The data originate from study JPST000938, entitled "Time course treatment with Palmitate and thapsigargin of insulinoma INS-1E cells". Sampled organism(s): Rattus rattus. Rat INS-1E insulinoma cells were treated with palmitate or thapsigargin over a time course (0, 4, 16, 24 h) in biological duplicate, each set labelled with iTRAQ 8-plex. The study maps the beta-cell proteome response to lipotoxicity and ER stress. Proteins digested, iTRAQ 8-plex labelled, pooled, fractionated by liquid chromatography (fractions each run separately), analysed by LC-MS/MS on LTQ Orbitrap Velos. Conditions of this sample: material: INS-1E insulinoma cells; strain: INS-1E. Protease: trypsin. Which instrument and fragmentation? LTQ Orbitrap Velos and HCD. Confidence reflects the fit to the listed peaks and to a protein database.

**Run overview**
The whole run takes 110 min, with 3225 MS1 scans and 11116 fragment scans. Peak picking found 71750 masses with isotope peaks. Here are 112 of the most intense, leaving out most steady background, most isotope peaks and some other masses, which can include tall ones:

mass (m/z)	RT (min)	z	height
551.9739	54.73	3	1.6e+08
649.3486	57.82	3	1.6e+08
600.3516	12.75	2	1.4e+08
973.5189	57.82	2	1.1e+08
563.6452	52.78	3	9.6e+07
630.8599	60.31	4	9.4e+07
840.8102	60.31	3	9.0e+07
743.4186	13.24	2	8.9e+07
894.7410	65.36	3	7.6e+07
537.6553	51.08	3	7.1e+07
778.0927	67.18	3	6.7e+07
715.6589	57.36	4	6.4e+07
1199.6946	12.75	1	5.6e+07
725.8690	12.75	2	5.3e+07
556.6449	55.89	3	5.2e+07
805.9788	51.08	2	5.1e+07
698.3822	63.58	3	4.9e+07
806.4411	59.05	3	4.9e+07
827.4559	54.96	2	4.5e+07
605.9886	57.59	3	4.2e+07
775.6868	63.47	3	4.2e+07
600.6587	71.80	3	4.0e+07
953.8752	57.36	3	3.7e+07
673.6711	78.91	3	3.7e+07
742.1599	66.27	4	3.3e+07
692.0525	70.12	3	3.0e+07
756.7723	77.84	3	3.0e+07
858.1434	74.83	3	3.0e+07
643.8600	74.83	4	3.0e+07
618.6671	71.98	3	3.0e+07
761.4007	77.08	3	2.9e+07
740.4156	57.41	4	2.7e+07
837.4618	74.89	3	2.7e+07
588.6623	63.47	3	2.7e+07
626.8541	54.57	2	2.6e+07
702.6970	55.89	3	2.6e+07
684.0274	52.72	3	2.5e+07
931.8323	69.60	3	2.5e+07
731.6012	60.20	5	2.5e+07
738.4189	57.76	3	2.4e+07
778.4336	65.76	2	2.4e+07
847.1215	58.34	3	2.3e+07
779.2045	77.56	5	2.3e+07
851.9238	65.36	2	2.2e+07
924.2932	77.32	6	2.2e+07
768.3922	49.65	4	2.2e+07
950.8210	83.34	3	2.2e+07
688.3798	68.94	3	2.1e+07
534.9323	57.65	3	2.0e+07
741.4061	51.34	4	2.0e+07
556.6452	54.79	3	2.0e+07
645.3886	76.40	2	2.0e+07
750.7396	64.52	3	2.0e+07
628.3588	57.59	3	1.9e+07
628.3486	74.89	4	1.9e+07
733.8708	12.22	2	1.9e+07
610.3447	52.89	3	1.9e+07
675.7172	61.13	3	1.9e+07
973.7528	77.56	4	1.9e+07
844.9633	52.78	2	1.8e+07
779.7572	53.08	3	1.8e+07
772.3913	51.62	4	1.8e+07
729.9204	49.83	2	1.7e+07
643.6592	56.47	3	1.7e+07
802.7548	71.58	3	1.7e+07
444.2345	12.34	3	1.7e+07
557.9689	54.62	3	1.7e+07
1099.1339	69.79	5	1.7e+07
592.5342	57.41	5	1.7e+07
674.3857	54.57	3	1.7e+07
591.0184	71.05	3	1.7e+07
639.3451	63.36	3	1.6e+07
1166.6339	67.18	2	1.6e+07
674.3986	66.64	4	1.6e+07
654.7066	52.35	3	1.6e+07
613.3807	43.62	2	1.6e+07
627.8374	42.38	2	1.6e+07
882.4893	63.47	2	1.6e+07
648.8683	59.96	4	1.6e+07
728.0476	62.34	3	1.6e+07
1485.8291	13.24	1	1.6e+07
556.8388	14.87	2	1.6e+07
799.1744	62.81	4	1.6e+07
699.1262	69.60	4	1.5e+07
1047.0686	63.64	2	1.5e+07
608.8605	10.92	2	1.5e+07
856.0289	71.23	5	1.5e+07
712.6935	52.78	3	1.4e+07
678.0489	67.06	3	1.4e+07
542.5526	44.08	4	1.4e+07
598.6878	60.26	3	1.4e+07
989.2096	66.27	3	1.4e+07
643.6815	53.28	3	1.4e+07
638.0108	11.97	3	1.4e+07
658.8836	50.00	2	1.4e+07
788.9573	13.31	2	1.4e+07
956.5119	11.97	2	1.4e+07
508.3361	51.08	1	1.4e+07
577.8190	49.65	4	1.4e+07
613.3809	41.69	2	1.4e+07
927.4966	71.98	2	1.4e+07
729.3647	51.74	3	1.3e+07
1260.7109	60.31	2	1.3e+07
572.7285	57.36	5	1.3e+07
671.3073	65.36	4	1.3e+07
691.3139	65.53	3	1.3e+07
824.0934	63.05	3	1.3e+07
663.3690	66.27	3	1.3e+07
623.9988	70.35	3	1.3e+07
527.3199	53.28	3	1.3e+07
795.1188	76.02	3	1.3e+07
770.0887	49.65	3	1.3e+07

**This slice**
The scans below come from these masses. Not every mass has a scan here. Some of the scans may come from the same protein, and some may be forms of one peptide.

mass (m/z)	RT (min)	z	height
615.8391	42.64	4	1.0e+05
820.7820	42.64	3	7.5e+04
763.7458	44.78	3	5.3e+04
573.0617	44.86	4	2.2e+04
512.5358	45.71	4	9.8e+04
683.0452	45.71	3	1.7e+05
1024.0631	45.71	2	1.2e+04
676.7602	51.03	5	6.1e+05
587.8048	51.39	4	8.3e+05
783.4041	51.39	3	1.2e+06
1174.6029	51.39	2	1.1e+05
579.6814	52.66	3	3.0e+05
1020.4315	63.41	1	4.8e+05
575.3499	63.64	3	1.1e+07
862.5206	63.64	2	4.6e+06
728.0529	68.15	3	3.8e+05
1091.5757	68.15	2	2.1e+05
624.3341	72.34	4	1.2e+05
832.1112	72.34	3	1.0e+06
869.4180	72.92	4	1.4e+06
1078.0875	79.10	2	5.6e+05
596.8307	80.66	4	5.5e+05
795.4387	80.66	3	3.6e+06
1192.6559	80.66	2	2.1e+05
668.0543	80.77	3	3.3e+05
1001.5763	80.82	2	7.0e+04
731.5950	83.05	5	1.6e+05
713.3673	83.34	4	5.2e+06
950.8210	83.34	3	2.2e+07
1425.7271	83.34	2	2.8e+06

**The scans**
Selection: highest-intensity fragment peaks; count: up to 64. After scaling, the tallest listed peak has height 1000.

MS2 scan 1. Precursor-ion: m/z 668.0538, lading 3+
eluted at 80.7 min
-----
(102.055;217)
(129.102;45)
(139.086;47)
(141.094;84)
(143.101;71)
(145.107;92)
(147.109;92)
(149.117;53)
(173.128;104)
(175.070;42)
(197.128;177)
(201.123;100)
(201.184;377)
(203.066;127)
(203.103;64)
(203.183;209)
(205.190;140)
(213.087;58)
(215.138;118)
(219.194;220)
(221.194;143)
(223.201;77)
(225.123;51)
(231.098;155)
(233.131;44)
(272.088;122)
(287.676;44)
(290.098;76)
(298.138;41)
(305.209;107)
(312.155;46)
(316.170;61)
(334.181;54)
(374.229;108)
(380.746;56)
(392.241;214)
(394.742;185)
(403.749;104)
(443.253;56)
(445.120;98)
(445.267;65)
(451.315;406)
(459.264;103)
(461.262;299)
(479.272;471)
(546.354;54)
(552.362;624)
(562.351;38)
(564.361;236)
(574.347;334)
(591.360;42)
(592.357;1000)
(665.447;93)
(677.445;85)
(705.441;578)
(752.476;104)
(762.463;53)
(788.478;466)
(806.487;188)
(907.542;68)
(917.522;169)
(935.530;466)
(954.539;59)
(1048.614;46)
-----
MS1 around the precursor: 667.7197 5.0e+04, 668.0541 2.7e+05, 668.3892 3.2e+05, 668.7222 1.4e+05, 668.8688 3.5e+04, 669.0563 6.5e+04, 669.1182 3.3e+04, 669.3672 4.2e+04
Marked peaks: y1 +K[+304.2054] at 451.315; y2 +T at 552.362; y3 +L at 665.447; y4 +S at 752.476; y6 +SD at 954.539; b1 +[+304.2054]-S at 392.241; b2 +S at 479.272; b3 +L at 592.357; b4 +L at 705.441; b5 +T at 806.487; b6 +E at 935.530; b7 +L at 1048.614; b2-H2O at 461.262; b3-H2O at 574.347; b5-H2O at 788.478; b6-H2O at 917.522; a3 at 564.361; a4 at 677.445; a6 at 907.542; SL-CO internal at 173.128; SD-CO internal at 175.070; LT-H2O internal at 197.128; SL internal at 201.123; SD internal at 203.066; TE-CO internal at 203.103; TE-H2O internal at 213.087; LT internal at 215.138; TE internal at 231.098; SDS-H2O internal at 272.088; SDS internal at 290.098; E immonium at 102.055; intact tag at 305.209
Peptide matches:
* [+304.2054]-SSLLTELSDSLTK[+304.2054], probability 0.99
Protein: Protein UXT (Uxt, Q63ZY7, Rattus norvegicus)

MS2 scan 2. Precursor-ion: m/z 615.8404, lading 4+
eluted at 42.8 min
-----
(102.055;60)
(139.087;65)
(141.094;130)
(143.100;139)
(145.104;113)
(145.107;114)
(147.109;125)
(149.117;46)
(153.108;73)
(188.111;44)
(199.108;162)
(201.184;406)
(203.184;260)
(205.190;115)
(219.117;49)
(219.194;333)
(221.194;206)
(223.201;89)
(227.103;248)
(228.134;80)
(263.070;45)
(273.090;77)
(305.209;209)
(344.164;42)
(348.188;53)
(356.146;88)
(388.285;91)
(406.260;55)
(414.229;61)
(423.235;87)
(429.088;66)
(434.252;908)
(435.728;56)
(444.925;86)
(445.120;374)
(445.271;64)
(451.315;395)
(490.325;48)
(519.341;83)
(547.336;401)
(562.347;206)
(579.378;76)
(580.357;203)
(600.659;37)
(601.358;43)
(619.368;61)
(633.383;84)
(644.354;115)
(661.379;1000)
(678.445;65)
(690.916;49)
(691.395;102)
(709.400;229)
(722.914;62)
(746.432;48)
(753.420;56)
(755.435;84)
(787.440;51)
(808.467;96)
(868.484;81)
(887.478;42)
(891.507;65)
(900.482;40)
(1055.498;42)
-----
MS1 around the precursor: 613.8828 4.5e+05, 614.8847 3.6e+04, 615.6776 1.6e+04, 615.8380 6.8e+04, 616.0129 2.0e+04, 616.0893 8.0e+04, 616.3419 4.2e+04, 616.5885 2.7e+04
Marked peaks: y1 +K[+304.2054] at 451.315; y2 +E at 580.357; y3 +E at 709.400; y4 +V at 808.467; y7++ +GK[+304.2054]M[+15.9949] at 722.914; y8++ +E at 787.440; y10++ +PE at 900.482; y10+++ at 600.659; b1 +[+304.2054]-E at 434.252; b2 +L at 547.336; b3 +N at 661.379; b5 +PE at 887.478; b8++ +EGK[+304.2054] at 753.420; y2-H2O at 562.347; y3-H2O at 691.395; y5-CH4SO at 891.507; y7-CH4SO++ at 690.916; y8-CH4SO++ at 755.435; y10-CH4SO++ at 868.484; b3-NH3 at 644.354; a1 at 406.260; a2 at 519.341; a3 at 633.383; PE-CO internal at 199.108; PE internal at 227.103; LN internal at 228.134; PEE internal at 356.146; GK[+304.2054] internal at 490.325; EGK[+304.2054]-H2O internal at 601.358; EGK[+304.2054] internal at 619.368; E immonium at 102.055; intact tag at 305.209
Peptide matches:
* [+304.2054]-ELNPEEGK[+304.2054]M[+15.9949]VEEK[+304.2054], probability 0.99
Protein: Microtubule-actin cross-linking factor 1 (Macf1, D3ZHV2, Rattus norvegicus)

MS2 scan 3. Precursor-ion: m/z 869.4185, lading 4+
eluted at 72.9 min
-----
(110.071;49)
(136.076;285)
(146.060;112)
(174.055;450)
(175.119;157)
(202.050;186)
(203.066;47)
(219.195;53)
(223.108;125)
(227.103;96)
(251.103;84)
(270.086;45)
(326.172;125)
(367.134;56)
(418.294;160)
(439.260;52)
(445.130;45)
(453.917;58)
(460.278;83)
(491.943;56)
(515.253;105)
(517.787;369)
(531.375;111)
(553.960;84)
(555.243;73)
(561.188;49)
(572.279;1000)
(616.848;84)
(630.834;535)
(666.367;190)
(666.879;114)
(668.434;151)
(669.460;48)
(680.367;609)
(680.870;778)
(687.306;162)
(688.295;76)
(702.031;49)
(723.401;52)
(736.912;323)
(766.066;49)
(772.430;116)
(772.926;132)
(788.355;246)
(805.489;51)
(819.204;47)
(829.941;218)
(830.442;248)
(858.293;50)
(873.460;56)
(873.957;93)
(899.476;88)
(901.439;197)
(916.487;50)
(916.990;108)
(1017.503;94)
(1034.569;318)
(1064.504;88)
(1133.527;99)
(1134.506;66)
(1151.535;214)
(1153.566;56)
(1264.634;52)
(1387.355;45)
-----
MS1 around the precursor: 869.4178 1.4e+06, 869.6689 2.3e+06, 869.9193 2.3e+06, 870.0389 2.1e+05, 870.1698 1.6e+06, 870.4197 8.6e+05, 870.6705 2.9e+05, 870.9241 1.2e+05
Marked peaks: no ion series assigned
Peptide matches: no peptide assigned

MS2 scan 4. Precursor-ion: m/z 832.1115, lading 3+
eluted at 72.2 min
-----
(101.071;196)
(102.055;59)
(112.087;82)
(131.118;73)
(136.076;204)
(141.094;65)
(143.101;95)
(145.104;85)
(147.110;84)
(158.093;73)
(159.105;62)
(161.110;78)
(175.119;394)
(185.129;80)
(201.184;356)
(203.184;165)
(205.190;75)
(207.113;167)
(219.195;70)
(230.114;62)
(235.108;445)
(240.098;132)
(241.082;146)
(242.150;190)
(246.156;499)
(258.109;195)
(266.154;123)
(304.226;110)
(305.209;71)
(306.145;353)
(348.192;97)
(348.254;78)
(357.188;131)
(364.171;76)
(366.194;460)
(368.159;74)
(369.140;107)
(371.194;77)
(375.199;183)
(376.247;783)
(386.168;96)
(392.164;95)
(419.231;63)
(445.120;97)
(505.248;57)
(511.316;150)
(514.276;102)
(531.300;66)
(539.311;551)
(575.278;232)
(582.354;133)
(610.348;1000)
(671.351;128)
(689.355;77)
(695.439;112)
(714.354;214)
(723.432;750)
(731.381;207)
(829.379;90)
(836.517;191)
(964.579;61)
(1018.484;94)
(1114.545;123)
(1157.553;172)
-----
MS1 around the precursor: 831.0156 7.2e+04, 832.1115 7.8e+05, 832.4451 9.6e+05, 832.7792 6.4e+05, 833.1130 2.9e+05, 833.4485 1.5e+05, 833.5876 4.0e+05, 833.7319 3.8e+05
Marked peaks: y1 +R at 175.119; y2 +A at 246.156; y3 +E at 375.199; y4 +R at 531.300; y4++ at 266.154; y6 +AE at 731.381; y6++ at 366.194; b1 +[+304.2054]-A at 376.247; b2 +Y at 539.311; b3 +A at 610.348; b4 +L at 723.432; b5 +L at 836.517; b6 +Q at 964.579; y1-NH3 at 158.093; y3-H2O at 357.188; y4-NH3 at 514.276; y6-NH3 at 714.354; y7-NH3 at 829.379; y11-NH3 at 1157.553; a1 at 348.254; a2 at 511.316; a3 at 582.354; a4 at 695.439; AL internal at 185.129; YA-CO internal at 207.113; QE-CO internal at 230.114; YA internal at 235.108; QE-H2O internal at 240.098; LQ internal at 242.150; QE internal at 258.109; YAL internal at 348.192; QEQ-H2O internal at 368.159; LQE internal at 371.194; QEQ internal at 386.168; Q immonium at 101.071; E immonium at 102.055; R-NH3 immonium at 112.087; Y immonium at 136.076; intact tag at 305.209
Peptide matches:
* [+304.2054]-AYALLQEQVGGTLDAEREAR, probability 0.99
Protein: Janus kinase and microtubule-interacting protein 1 (Jakmip1, Q3SWS9, Rattus norvegicus)

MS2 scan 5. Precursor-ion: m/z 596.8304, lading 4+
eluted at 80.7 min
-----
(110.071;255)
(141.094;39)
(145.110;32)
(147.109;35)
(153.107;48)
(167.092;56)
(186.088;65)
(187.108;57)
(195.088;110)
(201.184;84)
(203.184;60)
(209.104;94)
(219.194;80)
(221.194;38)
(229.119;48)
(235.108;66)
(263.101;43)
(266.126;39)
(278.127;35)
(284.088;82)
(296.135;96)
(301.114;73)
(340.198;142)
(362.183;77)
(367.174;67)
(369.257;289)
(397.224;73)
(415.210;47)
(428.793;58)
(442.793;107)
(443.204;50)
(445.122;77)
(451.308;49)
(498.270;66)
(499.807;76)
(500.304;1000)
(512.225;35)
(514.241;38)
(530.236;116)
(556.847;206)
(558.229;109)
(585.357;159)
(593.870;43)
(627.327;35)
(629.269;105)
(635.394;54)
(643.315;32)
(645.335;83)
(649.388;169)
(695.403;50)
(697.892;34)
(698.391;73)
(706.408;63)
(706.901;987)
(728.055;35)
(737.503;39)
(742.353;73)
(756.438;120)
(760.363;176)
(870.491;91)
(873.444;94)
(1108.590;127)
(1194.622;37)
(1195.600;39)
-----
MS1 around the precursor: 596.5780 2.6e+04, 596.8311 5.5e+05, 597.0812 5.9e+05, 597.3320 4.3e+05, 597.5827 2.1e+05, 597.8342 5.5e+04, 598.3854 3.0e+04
Marked peaks: y3 +HAL at 340.198; y4 +G at 397.224; y5 +T at 498.270; y6 +F at 645.335; y7 +D at 760.363; y8 +I at 873.444; b1 +[+304.2054]-K[+304.2054] at 737.503; b1++ at 369.257; b2++ +F at 442.793; b3++ +D at 500.304; b4++ +L at 556.847; b5++ +G at 585.357; b6++ +Q at 649.388; b7++ +D at 706.901; b8++ +V at 756.438; b10++ +ID at 870.491; b14+++ at 728.055; y6-H2O at 627.327; y7-H2O at 742.353; b7-H2O++ at 697.892; b7-NH3++ at 698.391; GH-CO internal at 167.092; GQ internal at 186.088; GH internal at 195.088; HA internal at 209.104; DL internal at 229.119; FD-CO internal at 235.108; FD internal at 263.101; GHA internal at 266.126; TGH-H2O internal at 278.127; TGH internal at 296.135; GQD internal at 301.114; TGHA internal at 367.174; FTGH internal at 443.204; H immonium at 110.071
Peptide matches:
* [+304.2054]-K[+304.2054]FDLGQDVIDFTGHAL, probability 0.99
Protein: Rab GDP dissociation inhibitor alpha (Gdi1, P50398, Rattus norvegicus)

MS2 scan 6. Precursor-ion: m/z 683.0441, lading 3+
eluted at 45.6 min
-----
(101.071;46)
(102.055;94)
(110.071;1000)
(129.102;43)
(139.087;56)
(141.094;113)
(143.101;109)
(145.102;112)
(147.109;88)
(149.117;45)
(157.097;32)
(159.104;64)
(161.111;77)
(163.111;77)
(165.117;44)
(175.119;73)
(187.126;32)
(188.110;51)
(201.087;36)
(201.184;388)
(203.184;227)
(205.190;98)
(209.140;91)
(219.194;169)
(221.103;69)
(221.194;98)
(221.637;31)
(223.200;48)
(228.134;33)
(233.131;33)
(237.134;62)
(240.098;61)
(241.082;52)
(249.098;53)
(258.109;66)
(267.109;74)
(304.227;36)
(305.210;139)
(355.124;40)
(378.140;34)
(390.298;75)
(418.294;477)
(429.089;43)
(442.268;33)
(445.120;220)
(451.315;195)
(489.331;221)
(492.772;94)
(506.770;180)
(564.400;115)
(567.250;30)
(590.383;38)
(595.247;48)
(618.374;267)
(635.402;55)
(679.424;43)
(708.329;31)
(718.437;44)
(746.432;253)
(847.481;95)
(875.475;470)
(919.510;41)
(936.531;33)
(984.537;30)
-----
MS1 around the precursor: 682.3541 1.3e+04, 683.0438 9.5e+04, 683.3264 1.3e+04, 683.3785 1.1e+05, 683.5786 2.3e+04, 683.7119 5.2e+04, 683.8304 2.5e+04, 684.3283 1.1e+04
Marked peaks: y1 +K[+304.2054] at 451.315; y2 +L at 564.400; y3 +D at 679.424; y5 +QE at 936.531; b1 +[+304.2054]-I at 418.294; b2 +A at 489.331; b3 +E at 618.374; b4 +Q at 746.432; b5 +E at 875.475; b6++ +H at 506.770; y5-NH3 at 919.510; a1 at 390.298; a3 at 590.383; a4 at 718.437; a5 at 847.481; AE internal at 201.087; HV-CO internal at 209.140; VQ internal at 228.134; HV internal at 237.134; EQ-H2O internal at 240.098; EH-H2O internal at 249.098; EQ internal at 258.109; EH internal at 267.109; Q immonium at 101.071; E immonium at 102.055; H immonium at 110.071; intact tag at 305.210
Peptide matches:
* [+304.2054]-IAEQEHVQEDLK[+304.2054], probability 0.99
Protein: Microtubule-actin cross-linking factor 1 (Macf1, D3ZHV2, Rattus norvegicus)

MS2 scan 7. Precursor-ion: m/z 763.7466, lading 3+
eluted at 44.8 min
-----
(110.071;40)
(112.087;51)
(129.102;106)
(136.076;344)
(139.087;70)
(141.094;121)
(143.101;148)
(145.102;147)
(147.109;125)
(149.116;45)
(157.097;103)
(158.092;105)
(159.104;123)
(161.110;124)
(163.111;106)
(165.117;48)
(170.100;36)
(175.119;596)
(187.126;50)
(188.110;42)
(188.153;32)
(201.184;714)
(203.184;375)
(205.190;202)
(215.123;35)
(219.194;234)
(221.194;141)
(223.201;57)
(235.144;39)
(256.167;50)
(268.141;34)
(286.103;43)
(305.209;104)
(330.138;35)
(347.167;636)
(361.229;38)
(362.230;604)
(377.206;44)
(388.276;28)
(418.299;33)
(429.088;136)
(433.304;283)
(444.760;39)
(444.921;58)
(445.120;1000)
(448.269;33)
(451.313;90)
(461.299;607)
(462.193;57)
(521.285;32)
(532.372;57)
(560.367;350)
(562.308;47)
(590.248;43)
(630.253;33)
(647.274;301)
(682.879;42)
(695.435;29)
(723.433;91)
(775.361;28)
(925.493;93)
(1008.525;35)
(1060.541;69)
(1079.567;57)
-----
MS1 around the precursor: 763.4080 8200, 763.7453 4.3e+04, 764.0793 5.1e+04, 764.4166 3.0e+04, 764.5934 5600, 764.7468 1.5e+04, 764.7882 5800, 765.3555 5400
Marked peaks: y1 +R at 175.119; y3 +GD at 347.167; y4 +D at 462.193; y5 +Q at 590.248; y6 +G at 647.274; y7 +K[+304.2054] at 1079.567; y10++ +TAL at 682.879; b1 +[+304.2054]-G at 362.230; b2 +V at 461.299; b3 +V at 560.367; b4 +Y at 723.433; b6 +SD at 925.493; y1-NH3 at 158.092; y3-NH3 at 330.138; y6-NH3 at 630.253; b7-H2O at 1008.525; a2 at 433.304; a3 at 532.372; a4 at 695.435; R-NH3 immonium at 112.087; Y immonium at 136.076; intact tag at 305.209
Peptide matches:
* [+304.2054]-GVVYSDTALK[+304.2054]GQDGDR, probability 0.99
Protein: Death domain-containing membrane protein NRADD (Nradd, Q8K5A9, Rattus norvegicus)

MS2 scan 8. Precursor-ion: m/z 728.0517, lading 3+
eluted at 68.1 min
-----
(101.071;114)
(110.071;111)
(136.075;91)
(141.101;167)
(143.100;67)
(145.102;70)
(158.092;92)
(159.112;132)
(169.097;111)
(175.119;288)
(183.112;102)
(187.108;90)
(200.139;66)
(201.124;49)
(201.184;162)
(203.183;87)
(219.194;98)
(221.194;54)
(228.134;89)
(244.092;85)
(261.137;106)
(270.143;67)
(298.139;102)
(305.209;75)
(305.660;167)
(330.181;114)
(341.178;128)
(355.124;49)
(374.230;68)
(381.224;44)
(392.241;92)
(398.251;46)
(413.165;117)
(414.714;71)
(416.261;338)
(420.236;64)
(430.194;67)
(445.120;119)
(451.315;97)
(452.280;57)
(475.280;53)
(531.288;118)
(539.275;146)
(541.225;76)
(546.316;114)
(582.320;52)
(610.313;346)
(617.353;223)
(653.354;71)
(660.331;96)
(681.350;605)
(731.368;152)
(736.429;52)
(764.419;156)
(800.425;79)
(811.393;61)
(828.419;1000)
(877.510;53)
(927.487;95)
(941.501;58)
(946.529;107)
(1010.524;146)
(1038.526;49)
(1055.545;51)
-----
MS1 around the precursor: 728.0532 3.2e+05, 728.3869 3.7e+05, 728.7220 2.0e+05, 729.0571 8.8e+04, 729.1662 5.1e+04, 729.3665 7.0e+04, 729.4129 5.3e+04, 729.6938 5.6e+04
Marked peaks: y1 +R at 175.119; y3 +QI at 416.261; y4 +D at 531.288; y5 +E at 660.331; y6 +A at 731.368; y7++ +P at 414.714; y8 +V at 927.487; y9 +Q at 1055.545; b1 +[+304.2054]-S at 392.241; b2 +M[+15.9949] at 539.275; b3 +A at 610.313; b4 +A at 681.350; b5 +F at 828.419; b6 +L at 941.501; y1-NH3 at 158.092; y3-H2O at 398.251; y7-NH3 at 811.393; y9-NH3 at 1038.526; b2-CH4SO at 475.280; b3-CH4SO at 546.316; b4-CH4SO at 617.353; b5-CH4SO at 764.419; b6-CH4SO at 877.510; b7-H2O at 1010.524; a3 at 582.320; a4 at 653.354; a5 at 800.425; PA-CO internal at 141.101; SV-CO internal at 159.112; PA internal at 169.097; LS-H2O internal at 183.112; SV internal at 187.108; VQ-CO internal at 200.139; LS internal at 201.124; VQ internal at 228.134; DQ internal at 244.092; PAE internal at 298.139; PAED internal at 413.165; PAEDQ internal at 541.225; Q immonium at 101.071; intact tag at 305.209
Peptide matches:
* [+304.2054]-SM[+15.9949]AAFLSVQVPAEDQIR, probability 0.99
Protein: Ectopic P-granules 5 autophagy tethering factor (Epg5, A0A0G2JZ84, Rattus norvegicus)

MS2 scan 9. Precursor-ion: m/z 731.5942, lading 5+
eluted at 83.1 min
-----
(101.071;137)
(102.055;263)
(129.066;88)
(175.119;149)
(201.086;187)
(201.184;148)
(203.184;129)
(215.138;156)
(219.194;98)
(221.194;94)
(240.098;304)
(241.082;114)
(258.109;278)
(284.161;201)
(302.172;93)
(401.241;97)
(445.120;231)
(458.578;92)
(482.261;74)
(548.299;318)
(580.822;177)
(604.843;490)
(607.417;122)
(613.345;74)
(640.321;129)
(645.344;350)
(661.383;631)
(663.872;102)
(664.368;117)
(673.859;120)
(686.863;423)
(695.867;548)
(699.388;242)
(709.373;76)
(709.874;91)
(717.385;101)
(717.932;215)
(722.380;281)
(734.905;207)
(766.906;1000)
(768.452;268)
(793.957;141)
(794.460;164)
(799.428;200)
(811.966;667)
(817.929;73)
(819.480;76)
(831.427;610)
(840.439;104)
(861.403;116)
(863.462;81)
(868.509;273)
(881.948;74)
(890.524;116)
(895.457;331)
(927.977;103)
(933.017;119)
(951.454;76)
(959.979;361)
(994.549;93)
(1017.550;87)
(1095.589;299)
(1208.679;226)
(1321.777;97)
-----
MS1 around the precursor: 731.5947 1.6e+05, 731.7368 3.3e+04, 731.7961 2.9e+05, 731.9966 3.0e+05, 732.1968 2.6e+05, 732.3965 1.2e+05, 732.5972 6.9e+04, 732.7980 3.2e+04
Marked peaks: y1 +R at 175.119; y2 +K[+304.2054] at 607.417; y5 +EEE at 994.549; y6 +T at 1095.589; y6++ at 548.299; y7 +L at 1208.679; y7++ at 604.843; y8++ +I at 661.383; y9++ +L at 717.932; y10++ +T at 768.452; y11++ +S at 811.966; y12++ +L at 868.509; b7++ at 580.822; b8++ +E at 645.344; b9++ +T at 695.867; b11++ +AA at 766.906; b12++ +E at 831.427; b13++ +Q at 895.457; b14++ +E at 959.979; b9-H2O++ at 686.863; b10-H2O++ at 722.380; b14-NH3++ at 951.454; AE internal at 201.086; TL internal at 215.138; EQ-H2O internal at 240.098; EQ internal at 258.109; LST-H2O internal at 284.161; LST internal at 302.172; Q immonium at 101.071; E immonium at 102.055
Peptide matches:
* [+304.2054]-M[+15.9949]NPLRVEETAAEQELSTLILTEEEK[+304.2054]R, probability 0.99
Protein: CREB3 (Creb3, A0A075FKQ4, Rattus norvegicus)

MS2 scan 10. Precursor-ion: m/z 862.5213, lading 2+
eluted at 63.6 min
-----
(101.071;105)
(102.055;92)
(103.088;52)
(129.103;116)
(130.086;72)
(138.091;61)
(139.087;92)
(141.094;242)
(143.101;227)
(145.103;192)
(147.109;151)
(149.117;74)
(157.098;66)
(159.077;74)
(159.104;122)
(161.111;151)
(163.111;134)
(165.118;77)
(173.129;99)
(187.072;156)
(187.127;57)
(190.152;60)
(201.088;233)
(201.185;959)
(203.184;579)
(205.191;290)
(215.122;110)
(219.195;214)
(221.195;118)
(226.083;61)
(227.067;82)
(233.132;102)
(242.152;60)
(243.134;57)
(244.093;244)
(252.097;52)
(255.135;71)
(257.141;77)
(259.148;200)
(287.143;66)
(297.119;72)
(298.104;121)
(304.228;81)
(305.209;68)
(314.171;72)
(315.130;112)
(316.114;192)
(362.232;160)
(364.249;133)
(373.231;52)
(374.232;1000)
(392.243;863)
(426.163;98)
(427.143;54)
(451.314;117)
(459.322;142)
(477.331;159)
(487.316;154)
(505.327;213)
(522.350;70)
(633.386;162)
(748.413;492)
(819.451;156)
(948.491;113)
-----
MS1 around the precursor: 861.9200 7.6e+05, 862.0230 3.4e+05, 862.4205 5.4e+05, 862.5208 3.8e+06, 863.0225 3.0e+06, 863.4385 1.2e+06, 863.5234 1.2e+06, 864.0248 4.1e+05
Marked peaks: y1 +K[+304.2054] at 451.314; b1 +[+304.2054]-S at 392.243; b2 +I at 505.327; b3 +Q at 633.386; b4 +D at 748.413; b5 +A at 819.451; b6 +E at 948.491; b2-H2O at 487.316; a1 at 364.249; a2 at 477.331; DAE-H2O internal at 298.104; AEL internal at 314.171; QDA internal at 315.130; DAE internal at 316.114; Q immonium at 101.071; E immonium at 102.055; intact tag at 305.209
Peptide matches:
* [+304.2054]-SIQDAELLVK[+304.2054], probability 0.99
Protein: Microtubule-actin cross-linking factor 1 (Macf1, D3ZHV2, Rattus norvegicus)

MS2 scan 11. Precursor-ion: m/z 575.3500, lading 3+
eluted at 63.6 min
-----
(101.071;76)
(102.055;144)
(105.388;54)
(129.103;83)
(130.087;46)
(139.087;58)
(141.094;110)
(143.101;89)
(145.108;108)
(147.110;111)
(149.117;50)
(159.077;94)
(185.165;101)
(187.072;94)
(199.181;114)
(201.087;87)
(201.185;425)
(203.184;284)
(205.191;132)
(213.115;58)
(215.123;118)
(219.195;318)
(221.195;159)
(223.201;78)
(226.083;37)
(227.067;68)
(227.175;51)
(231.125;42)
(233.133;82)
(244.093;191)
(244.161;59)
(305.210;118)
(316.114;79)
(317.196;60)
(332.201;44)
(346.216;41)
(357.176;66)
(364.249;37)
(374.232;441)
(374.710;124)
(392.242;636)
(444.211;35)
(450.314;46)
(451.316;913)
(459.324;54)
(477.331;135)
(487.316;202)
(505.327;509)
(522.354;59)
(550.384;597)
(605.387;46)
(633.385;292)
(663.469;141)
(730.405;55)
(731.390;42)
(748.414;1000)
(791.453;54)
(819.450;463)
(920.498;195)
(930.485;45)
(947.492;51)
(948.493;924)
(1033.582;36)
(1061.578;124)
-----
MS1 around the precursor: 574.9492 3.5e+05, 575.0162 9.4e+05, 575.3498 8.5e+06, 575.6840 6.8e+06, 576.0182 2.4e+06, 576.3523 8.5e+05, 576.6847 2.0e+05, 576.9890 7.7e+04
The same neutral mass as scan 10, in a different charge state and at about the same time. The peaks in common include that scan's b1, b2, b3, b4, b5, b6 and y1.
Marked peaks: y1 +K[+304.2054] at 451.316; y2 +V at 550.384; y3 +L at 663.469; b1 +[+304.2054]-S at 392.242; b2 +I at 505.327; b3 +Q at 633.385; b4 +D at 748.414; b5 +A at 819.450; b6 +E at 948.493; b7 +L at 1061.578; b2-H2O at 487.316; b4-H2O at 730.405; b4-NH3 at 731.390; b6-H2O at 930.485; a1 at 364.249; a2 at 477.331; a3 at 605.387; a5 at 791.453; a6 at 920.498; a7 at 1033.582; DA-CO internal at 159.077; DA internal at 187.072; LL-CO internal at 199.181; AE internal at 201.087; LL internal at 227.175; QD internal at 244.093; DAE internal at 316.114; IQD internal at 357.176; Q immonium at 101.071; E immonium at 102.055; intact tag at 305.210
Peptide matches:
* [+304.2054]-SIQDAELLVK[+304.2054], probability 0.99
Protein: Microtubule-actin cross-linking factor 1 (Macf1, D3ZHV2, Rattus norvegicus)

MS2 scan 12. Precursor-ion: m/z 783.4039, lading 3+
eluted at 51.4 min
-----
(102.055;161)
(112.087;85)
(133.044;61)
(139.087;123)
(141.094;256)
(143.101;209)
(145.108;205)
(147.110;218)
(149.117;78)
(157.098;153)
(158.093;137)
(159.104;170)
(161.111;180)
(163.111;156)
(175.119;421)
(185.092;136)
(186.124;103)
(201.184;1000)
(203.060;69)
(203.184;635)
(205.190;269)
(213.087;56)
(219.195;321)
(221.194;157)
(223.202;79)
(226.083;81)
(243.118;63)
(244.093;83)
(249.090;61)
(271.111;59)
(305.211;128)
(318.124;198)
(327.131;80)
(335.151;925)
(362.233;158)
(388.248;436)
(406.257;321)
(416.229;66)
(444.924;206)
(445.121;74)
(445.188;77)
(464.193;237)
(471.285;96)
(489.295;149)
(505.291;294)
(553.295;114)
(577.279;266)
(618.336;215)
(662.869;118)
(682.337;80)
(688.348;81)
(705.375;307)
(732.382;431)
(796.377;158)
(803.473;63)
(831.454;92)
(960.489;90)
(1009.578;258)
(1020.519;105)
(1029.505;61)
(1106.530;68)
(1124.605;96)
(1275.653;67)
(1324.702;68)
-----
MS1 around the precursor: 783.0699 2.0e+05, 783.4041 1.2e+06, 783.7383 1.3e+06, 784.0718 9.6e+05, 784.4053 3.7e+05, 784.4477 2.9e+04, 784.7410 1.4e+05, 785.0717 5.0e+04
Marked peaks: y1 +R at 175.119; y2 +C[+57.0215] at 335.151; y3 +E at 464.193; y4 +L at 577.279; y5 +K[+304.2054] at 1009.578; y5++ at 505.291; y6 +D at 1124.605; y8 +SL at 1324.702; y8++ at 662.869; b1 +[+304.2054]-T at 406.257; b2 +M[+15.9949] at 553.295; b3 +E at 682.337; b4 +N at 796.377; y1-NH3 at 158.093; y2-NH3 at 318.124; b2-CH4SO at 489.295; b3-CH4SO at 618.336; b4-CH4SO at 732.382; b5-CH4SO at 831.454; b6-CH4SO at 960.489; b9-CH4SO at 1275.653; ESLD internal at 445.188; E immonium at 102.055; R-NH3 immonium at 112.087; C(cam) immonium at 133.044; intact tag at 305.211
Peptide matches:
* [+304.2054]-TM[+15.9949]ENVESLDK[+304.2054]LEC[+57.0215]R, probability 0.99
Protein: Paired amphipathic helix protein Sin3a (Sin3a, D3ZBP2, Rattus norvegicus)

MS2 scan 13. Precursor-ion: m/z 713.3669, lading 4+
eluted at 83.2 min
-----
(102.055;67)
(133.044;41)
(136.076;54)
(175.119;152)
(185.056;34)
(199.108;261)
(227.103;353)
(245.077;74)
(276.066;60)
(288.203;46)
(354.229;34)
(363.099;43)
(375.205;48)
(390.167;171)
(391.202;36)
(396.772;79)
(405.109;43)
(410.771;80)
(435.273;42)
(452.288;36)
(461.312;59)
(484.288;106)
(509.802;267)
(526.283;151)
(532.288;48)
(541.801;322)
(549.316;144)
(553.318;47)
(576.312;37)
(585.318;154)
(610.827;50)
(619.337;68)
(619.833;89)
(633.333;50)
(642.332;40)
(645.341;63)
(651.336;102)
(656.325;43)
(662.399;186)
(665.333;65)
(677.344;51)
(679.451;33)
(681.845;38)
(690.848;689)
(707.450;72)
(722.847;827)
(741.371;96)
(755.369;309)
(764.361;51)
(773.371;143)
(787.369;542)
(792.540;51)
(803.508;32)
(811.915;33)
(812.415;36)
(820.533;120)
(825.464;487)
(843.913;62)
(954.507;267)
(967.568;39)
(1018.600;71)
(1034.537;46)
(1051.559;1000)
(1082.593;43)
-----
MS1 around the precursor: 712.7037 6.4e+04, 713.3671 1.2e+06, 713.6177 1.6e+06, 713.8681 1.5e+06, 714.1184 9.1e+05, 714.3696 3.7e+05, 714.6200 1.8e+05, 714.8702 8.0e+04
Marked peaks: y1 +R at 175.119; y2 +I at 288.203; y3 +F at 435.273; y4 +N at 549.316; y5 +L at 662.399; y6 +Y at 825.464; y7 +E at 954.507; y8 +P at 1051.559; y8++ at 526.283; b1 +[+304.2054]-R at 461.312; b3 +VF at 707.450; b3++ at 354.229; b4 +I at 820.533; b4++ at 410.771; b5 +M[+15.9949] at 967.568; b5++ at 484.288; b6 +D at 1082.593; b6++ at 541.801; b7++ +S at 585.318; b8++ +C[+57.0215] at 665.333; b9++ +D at 722.847; b10++ +E at 787.369; b11++ +L at 843.913; y4-NH3 at 532.288; y8-NH3 at 1034.537; b4-NH3 at 803.508; b6-CH4SO at 1018.600; b7-H2O++ at 576.312; b8-H2O++ at 656.325; a3 at 679.451; a4 at 792.540; PE-CO internal at 199.108; PE internal at 227.103; DE internal at 245.077; C[+57.0215]D internal at 276.066; DSC[+57.0215] internal at 363.099; LNF internal at 375.205; PEY internal at 390.167; YLN internal at 391.202; C[+57.0215]DE internal at 405.109; PEYLNF internal at 764.361; E immonium at 102.055; C(cam) immonium at 133.044; Y immonium at 136.076
Peptide matches:
* [+304.2054]-RVFIM[+15.9949]DSC[+57.0215]DELIPEYLNFIR, probability 0.99
Protein: Heat shock protein HSP 90-beta (Hsp90ab1, P34058, Rattus norvegicus)

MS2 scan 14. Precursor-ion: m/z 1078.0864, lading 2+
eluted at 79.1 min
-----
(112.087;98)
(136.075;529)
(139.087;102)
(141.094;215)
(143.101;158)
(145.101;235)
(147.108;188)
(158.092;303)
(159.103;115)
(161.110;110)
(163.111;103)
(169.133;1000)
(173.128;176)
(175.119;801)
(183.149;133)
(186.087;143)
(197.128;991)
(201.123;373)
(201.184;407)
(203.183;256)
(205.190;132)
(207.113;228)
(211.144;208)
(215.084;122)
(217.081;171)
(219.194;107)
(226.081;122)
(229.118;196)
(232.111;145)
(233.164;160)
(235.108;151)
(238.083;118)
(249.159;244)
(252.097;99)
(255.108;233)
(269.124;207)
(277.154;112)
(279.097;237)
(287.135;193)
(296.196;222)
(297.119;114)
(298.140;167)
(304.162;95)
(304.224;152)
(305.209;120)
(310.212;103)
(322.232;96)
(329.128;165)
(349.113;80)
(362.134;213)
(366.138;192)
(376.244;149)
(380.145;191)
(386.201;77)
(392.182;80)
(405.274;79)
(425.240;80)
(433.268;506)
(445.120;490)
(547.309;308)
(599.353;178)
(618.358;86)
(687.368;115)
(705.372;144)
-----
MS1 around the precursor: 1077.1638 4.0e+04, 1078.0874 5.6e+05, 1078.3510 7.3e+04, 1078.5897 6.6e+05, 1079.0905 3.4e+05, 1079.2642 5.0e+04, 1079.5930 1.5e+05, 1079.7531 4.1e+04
Marked peaks: y1 +R at 175.119; y2 +E at 304.162; y5 +PVV at 599.353; b1 +[+304.2054]-Q at 433.268; b2 +N at 547.309; b3 +A at 618.358; b4 +S at 705.372; y1-NH3 at 158.092; y2-NH3 at 287.135; y3-NH3 at 386.201; b4-H2O at 687.368; a1 at 405.274; PVV internal at 296.196; VLP internal at 310.212; YDT-H2O internal at 362.134; YDT internal at 380.145; LYD internal at 392.182; PVVE internal at 425.240; R-NH3 immonium at 112.087; Y immonium at 136.075; intact tag at 305.209
Peptide matches:
* [+304.2054]-QNASFLYDTVLPVVER, probability 0.90
Protein: Exocyst complex component 8 (Exoc8, O54924, Rattus norvegicus)

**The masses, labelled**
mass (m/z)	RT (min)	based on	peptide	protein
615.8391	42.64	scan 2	[+304.2054]-ELNPEEGK[+304.2054]M[+15.9949]VEEK[+304.2054]	Macf1
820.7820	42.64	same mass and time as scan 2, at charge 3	[+304.2054]-ELNPEEGK[+304.2054]M[+15.9949]VEEK[+304.2054]	Macf1
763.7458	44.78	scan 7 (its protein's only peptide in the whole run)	[+304.2054]-GVVYSDTALK[+304.2054]GQDGDR	Nradd (rests on one peptide)
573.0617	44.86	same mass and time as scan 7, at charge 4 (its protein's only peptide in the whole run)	[+304.2054]-GVVYSDTALK[+304.2054]GQDGDR	Nradd (rests on one peptide)
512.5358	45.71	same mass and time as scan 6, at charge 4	[+304.2054]-IAEQEHVQEDLK[+304.2054]	Macf1
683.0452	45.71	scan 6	[+304.2054]-IAEQEHVQEDLK[+304.2054]	Macf1
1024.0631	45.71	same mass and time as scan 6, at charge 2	[+304.2054]-IAEQEHVQEDLK[+304.2054]	Macf1
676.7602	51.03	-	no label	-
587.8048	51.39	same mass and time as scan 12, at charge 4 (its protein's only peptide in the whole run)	[+304.2054]-TM[+15.9949]ENVESLDK[+304.2054]LEC[+57.0215]R	Sin3a (rests on one peptide)
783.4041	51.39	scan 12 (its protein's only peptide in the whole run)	[+304.2054]-TM[+15.9949]ENVESLDK[+304.2054]LEC[+57.0215]R	Sin3a (rests on one peptide)
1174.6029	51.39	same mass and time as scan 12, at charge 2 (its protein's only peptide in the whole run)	[+304.2054]-TM[+15.9949]ENVESLDK[+304.2054]LEC[+57.0215]R	Sin3a (rests on one peptide)
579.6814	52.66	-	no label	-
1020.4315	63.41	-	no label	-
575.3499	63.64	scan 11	[+304.2054]-SIQDAELLVK[+304.2054]	Macf1
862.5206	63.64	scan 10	[+304.2054]-SIQDAELLVK[+304.2054]	Macf1
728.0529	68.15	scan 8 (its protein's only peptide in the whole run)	[+304.2054]-SM[+15.9949]AAFLSVQVPAEDQIR	Epg5 (rests on one peptide)
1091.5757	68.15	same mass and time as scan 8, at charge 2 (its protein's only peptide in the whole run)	[+304.2054]-SM[+15.9949]AAFLSVQVPAEDQIR	Epg5 (rests on one peptide)
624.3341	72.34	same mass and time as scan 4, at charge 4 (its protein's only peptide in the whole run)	[+304.2054]-AYALLQEQVGGTLDAEREAR	Jakmip1 (rests on one peptide)
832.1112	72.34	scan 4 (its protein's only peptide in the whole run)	[+304.2054]-AYALLQEQVGGTLDAEREAR	Jakmip1 (rests on one peptide)
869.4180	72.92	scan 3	no label	-
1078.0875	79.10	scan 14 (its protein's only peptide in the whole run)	[+304.2054]-QNASFLYDTVLPVVER	Exoc8 (rests on one peptide)
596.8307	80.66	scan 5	[+304.2054]-K[+304.2054]FDLGQDVIDFTGHAL	Gdi1
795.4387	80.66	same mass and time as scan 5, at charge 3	[+304.2054]-K[+304.2054]FDLGQDVIDFTGHAL	Gdi1
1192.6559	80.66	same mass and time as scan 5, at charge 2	[+304.2054]-K[+304.2054]FDLGQDVIDFTGHAL	Gdi1
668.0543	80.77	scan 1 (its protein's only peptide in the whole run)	[+304.2054]-SSLLTELSDSLTK[+304.2054]	Uxt (rests on one peptide)
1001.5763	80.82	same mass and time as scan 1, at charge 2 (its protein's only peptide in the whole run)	[+304.2054]-SSLLTELSDSLTK[+304.2054]	Uxt (rests on one peptide)
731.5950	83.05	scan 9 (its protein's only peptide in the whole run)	[+304.2054]-M[+15.9949]NPLRVEETAAEQELSTLILTEEEK[+304.2054]R	Creb3 (rests on one peptide)
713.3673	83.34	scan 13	[+304.2054]-RVFIM[+15.9949]DSC[+57.0215]DELIPEYLNFIR	Hsp90ab1
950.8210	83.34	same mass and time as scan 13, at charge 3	[+304.2054]-RVFIM[+15.9949]DSC[+57.0215]DELIPEYLNFIR	Hsp90ab1
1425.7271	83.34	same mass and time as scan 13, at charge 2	[+304.2054]-RVFIM[+15.9949]DSC[+57.0215]DELIPEYLNFIR	Hsp90ab1

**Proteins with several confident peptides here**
- Scans 2, 6, 10 and 11: 3 peptides of Microtubule-actin cross-linking factor 1 (Macf1, D3ZHV2, Rattus norvegicus). These scans cover residues 1091-1102, 1165-1174 and 3891-3903 of its 5430 residues.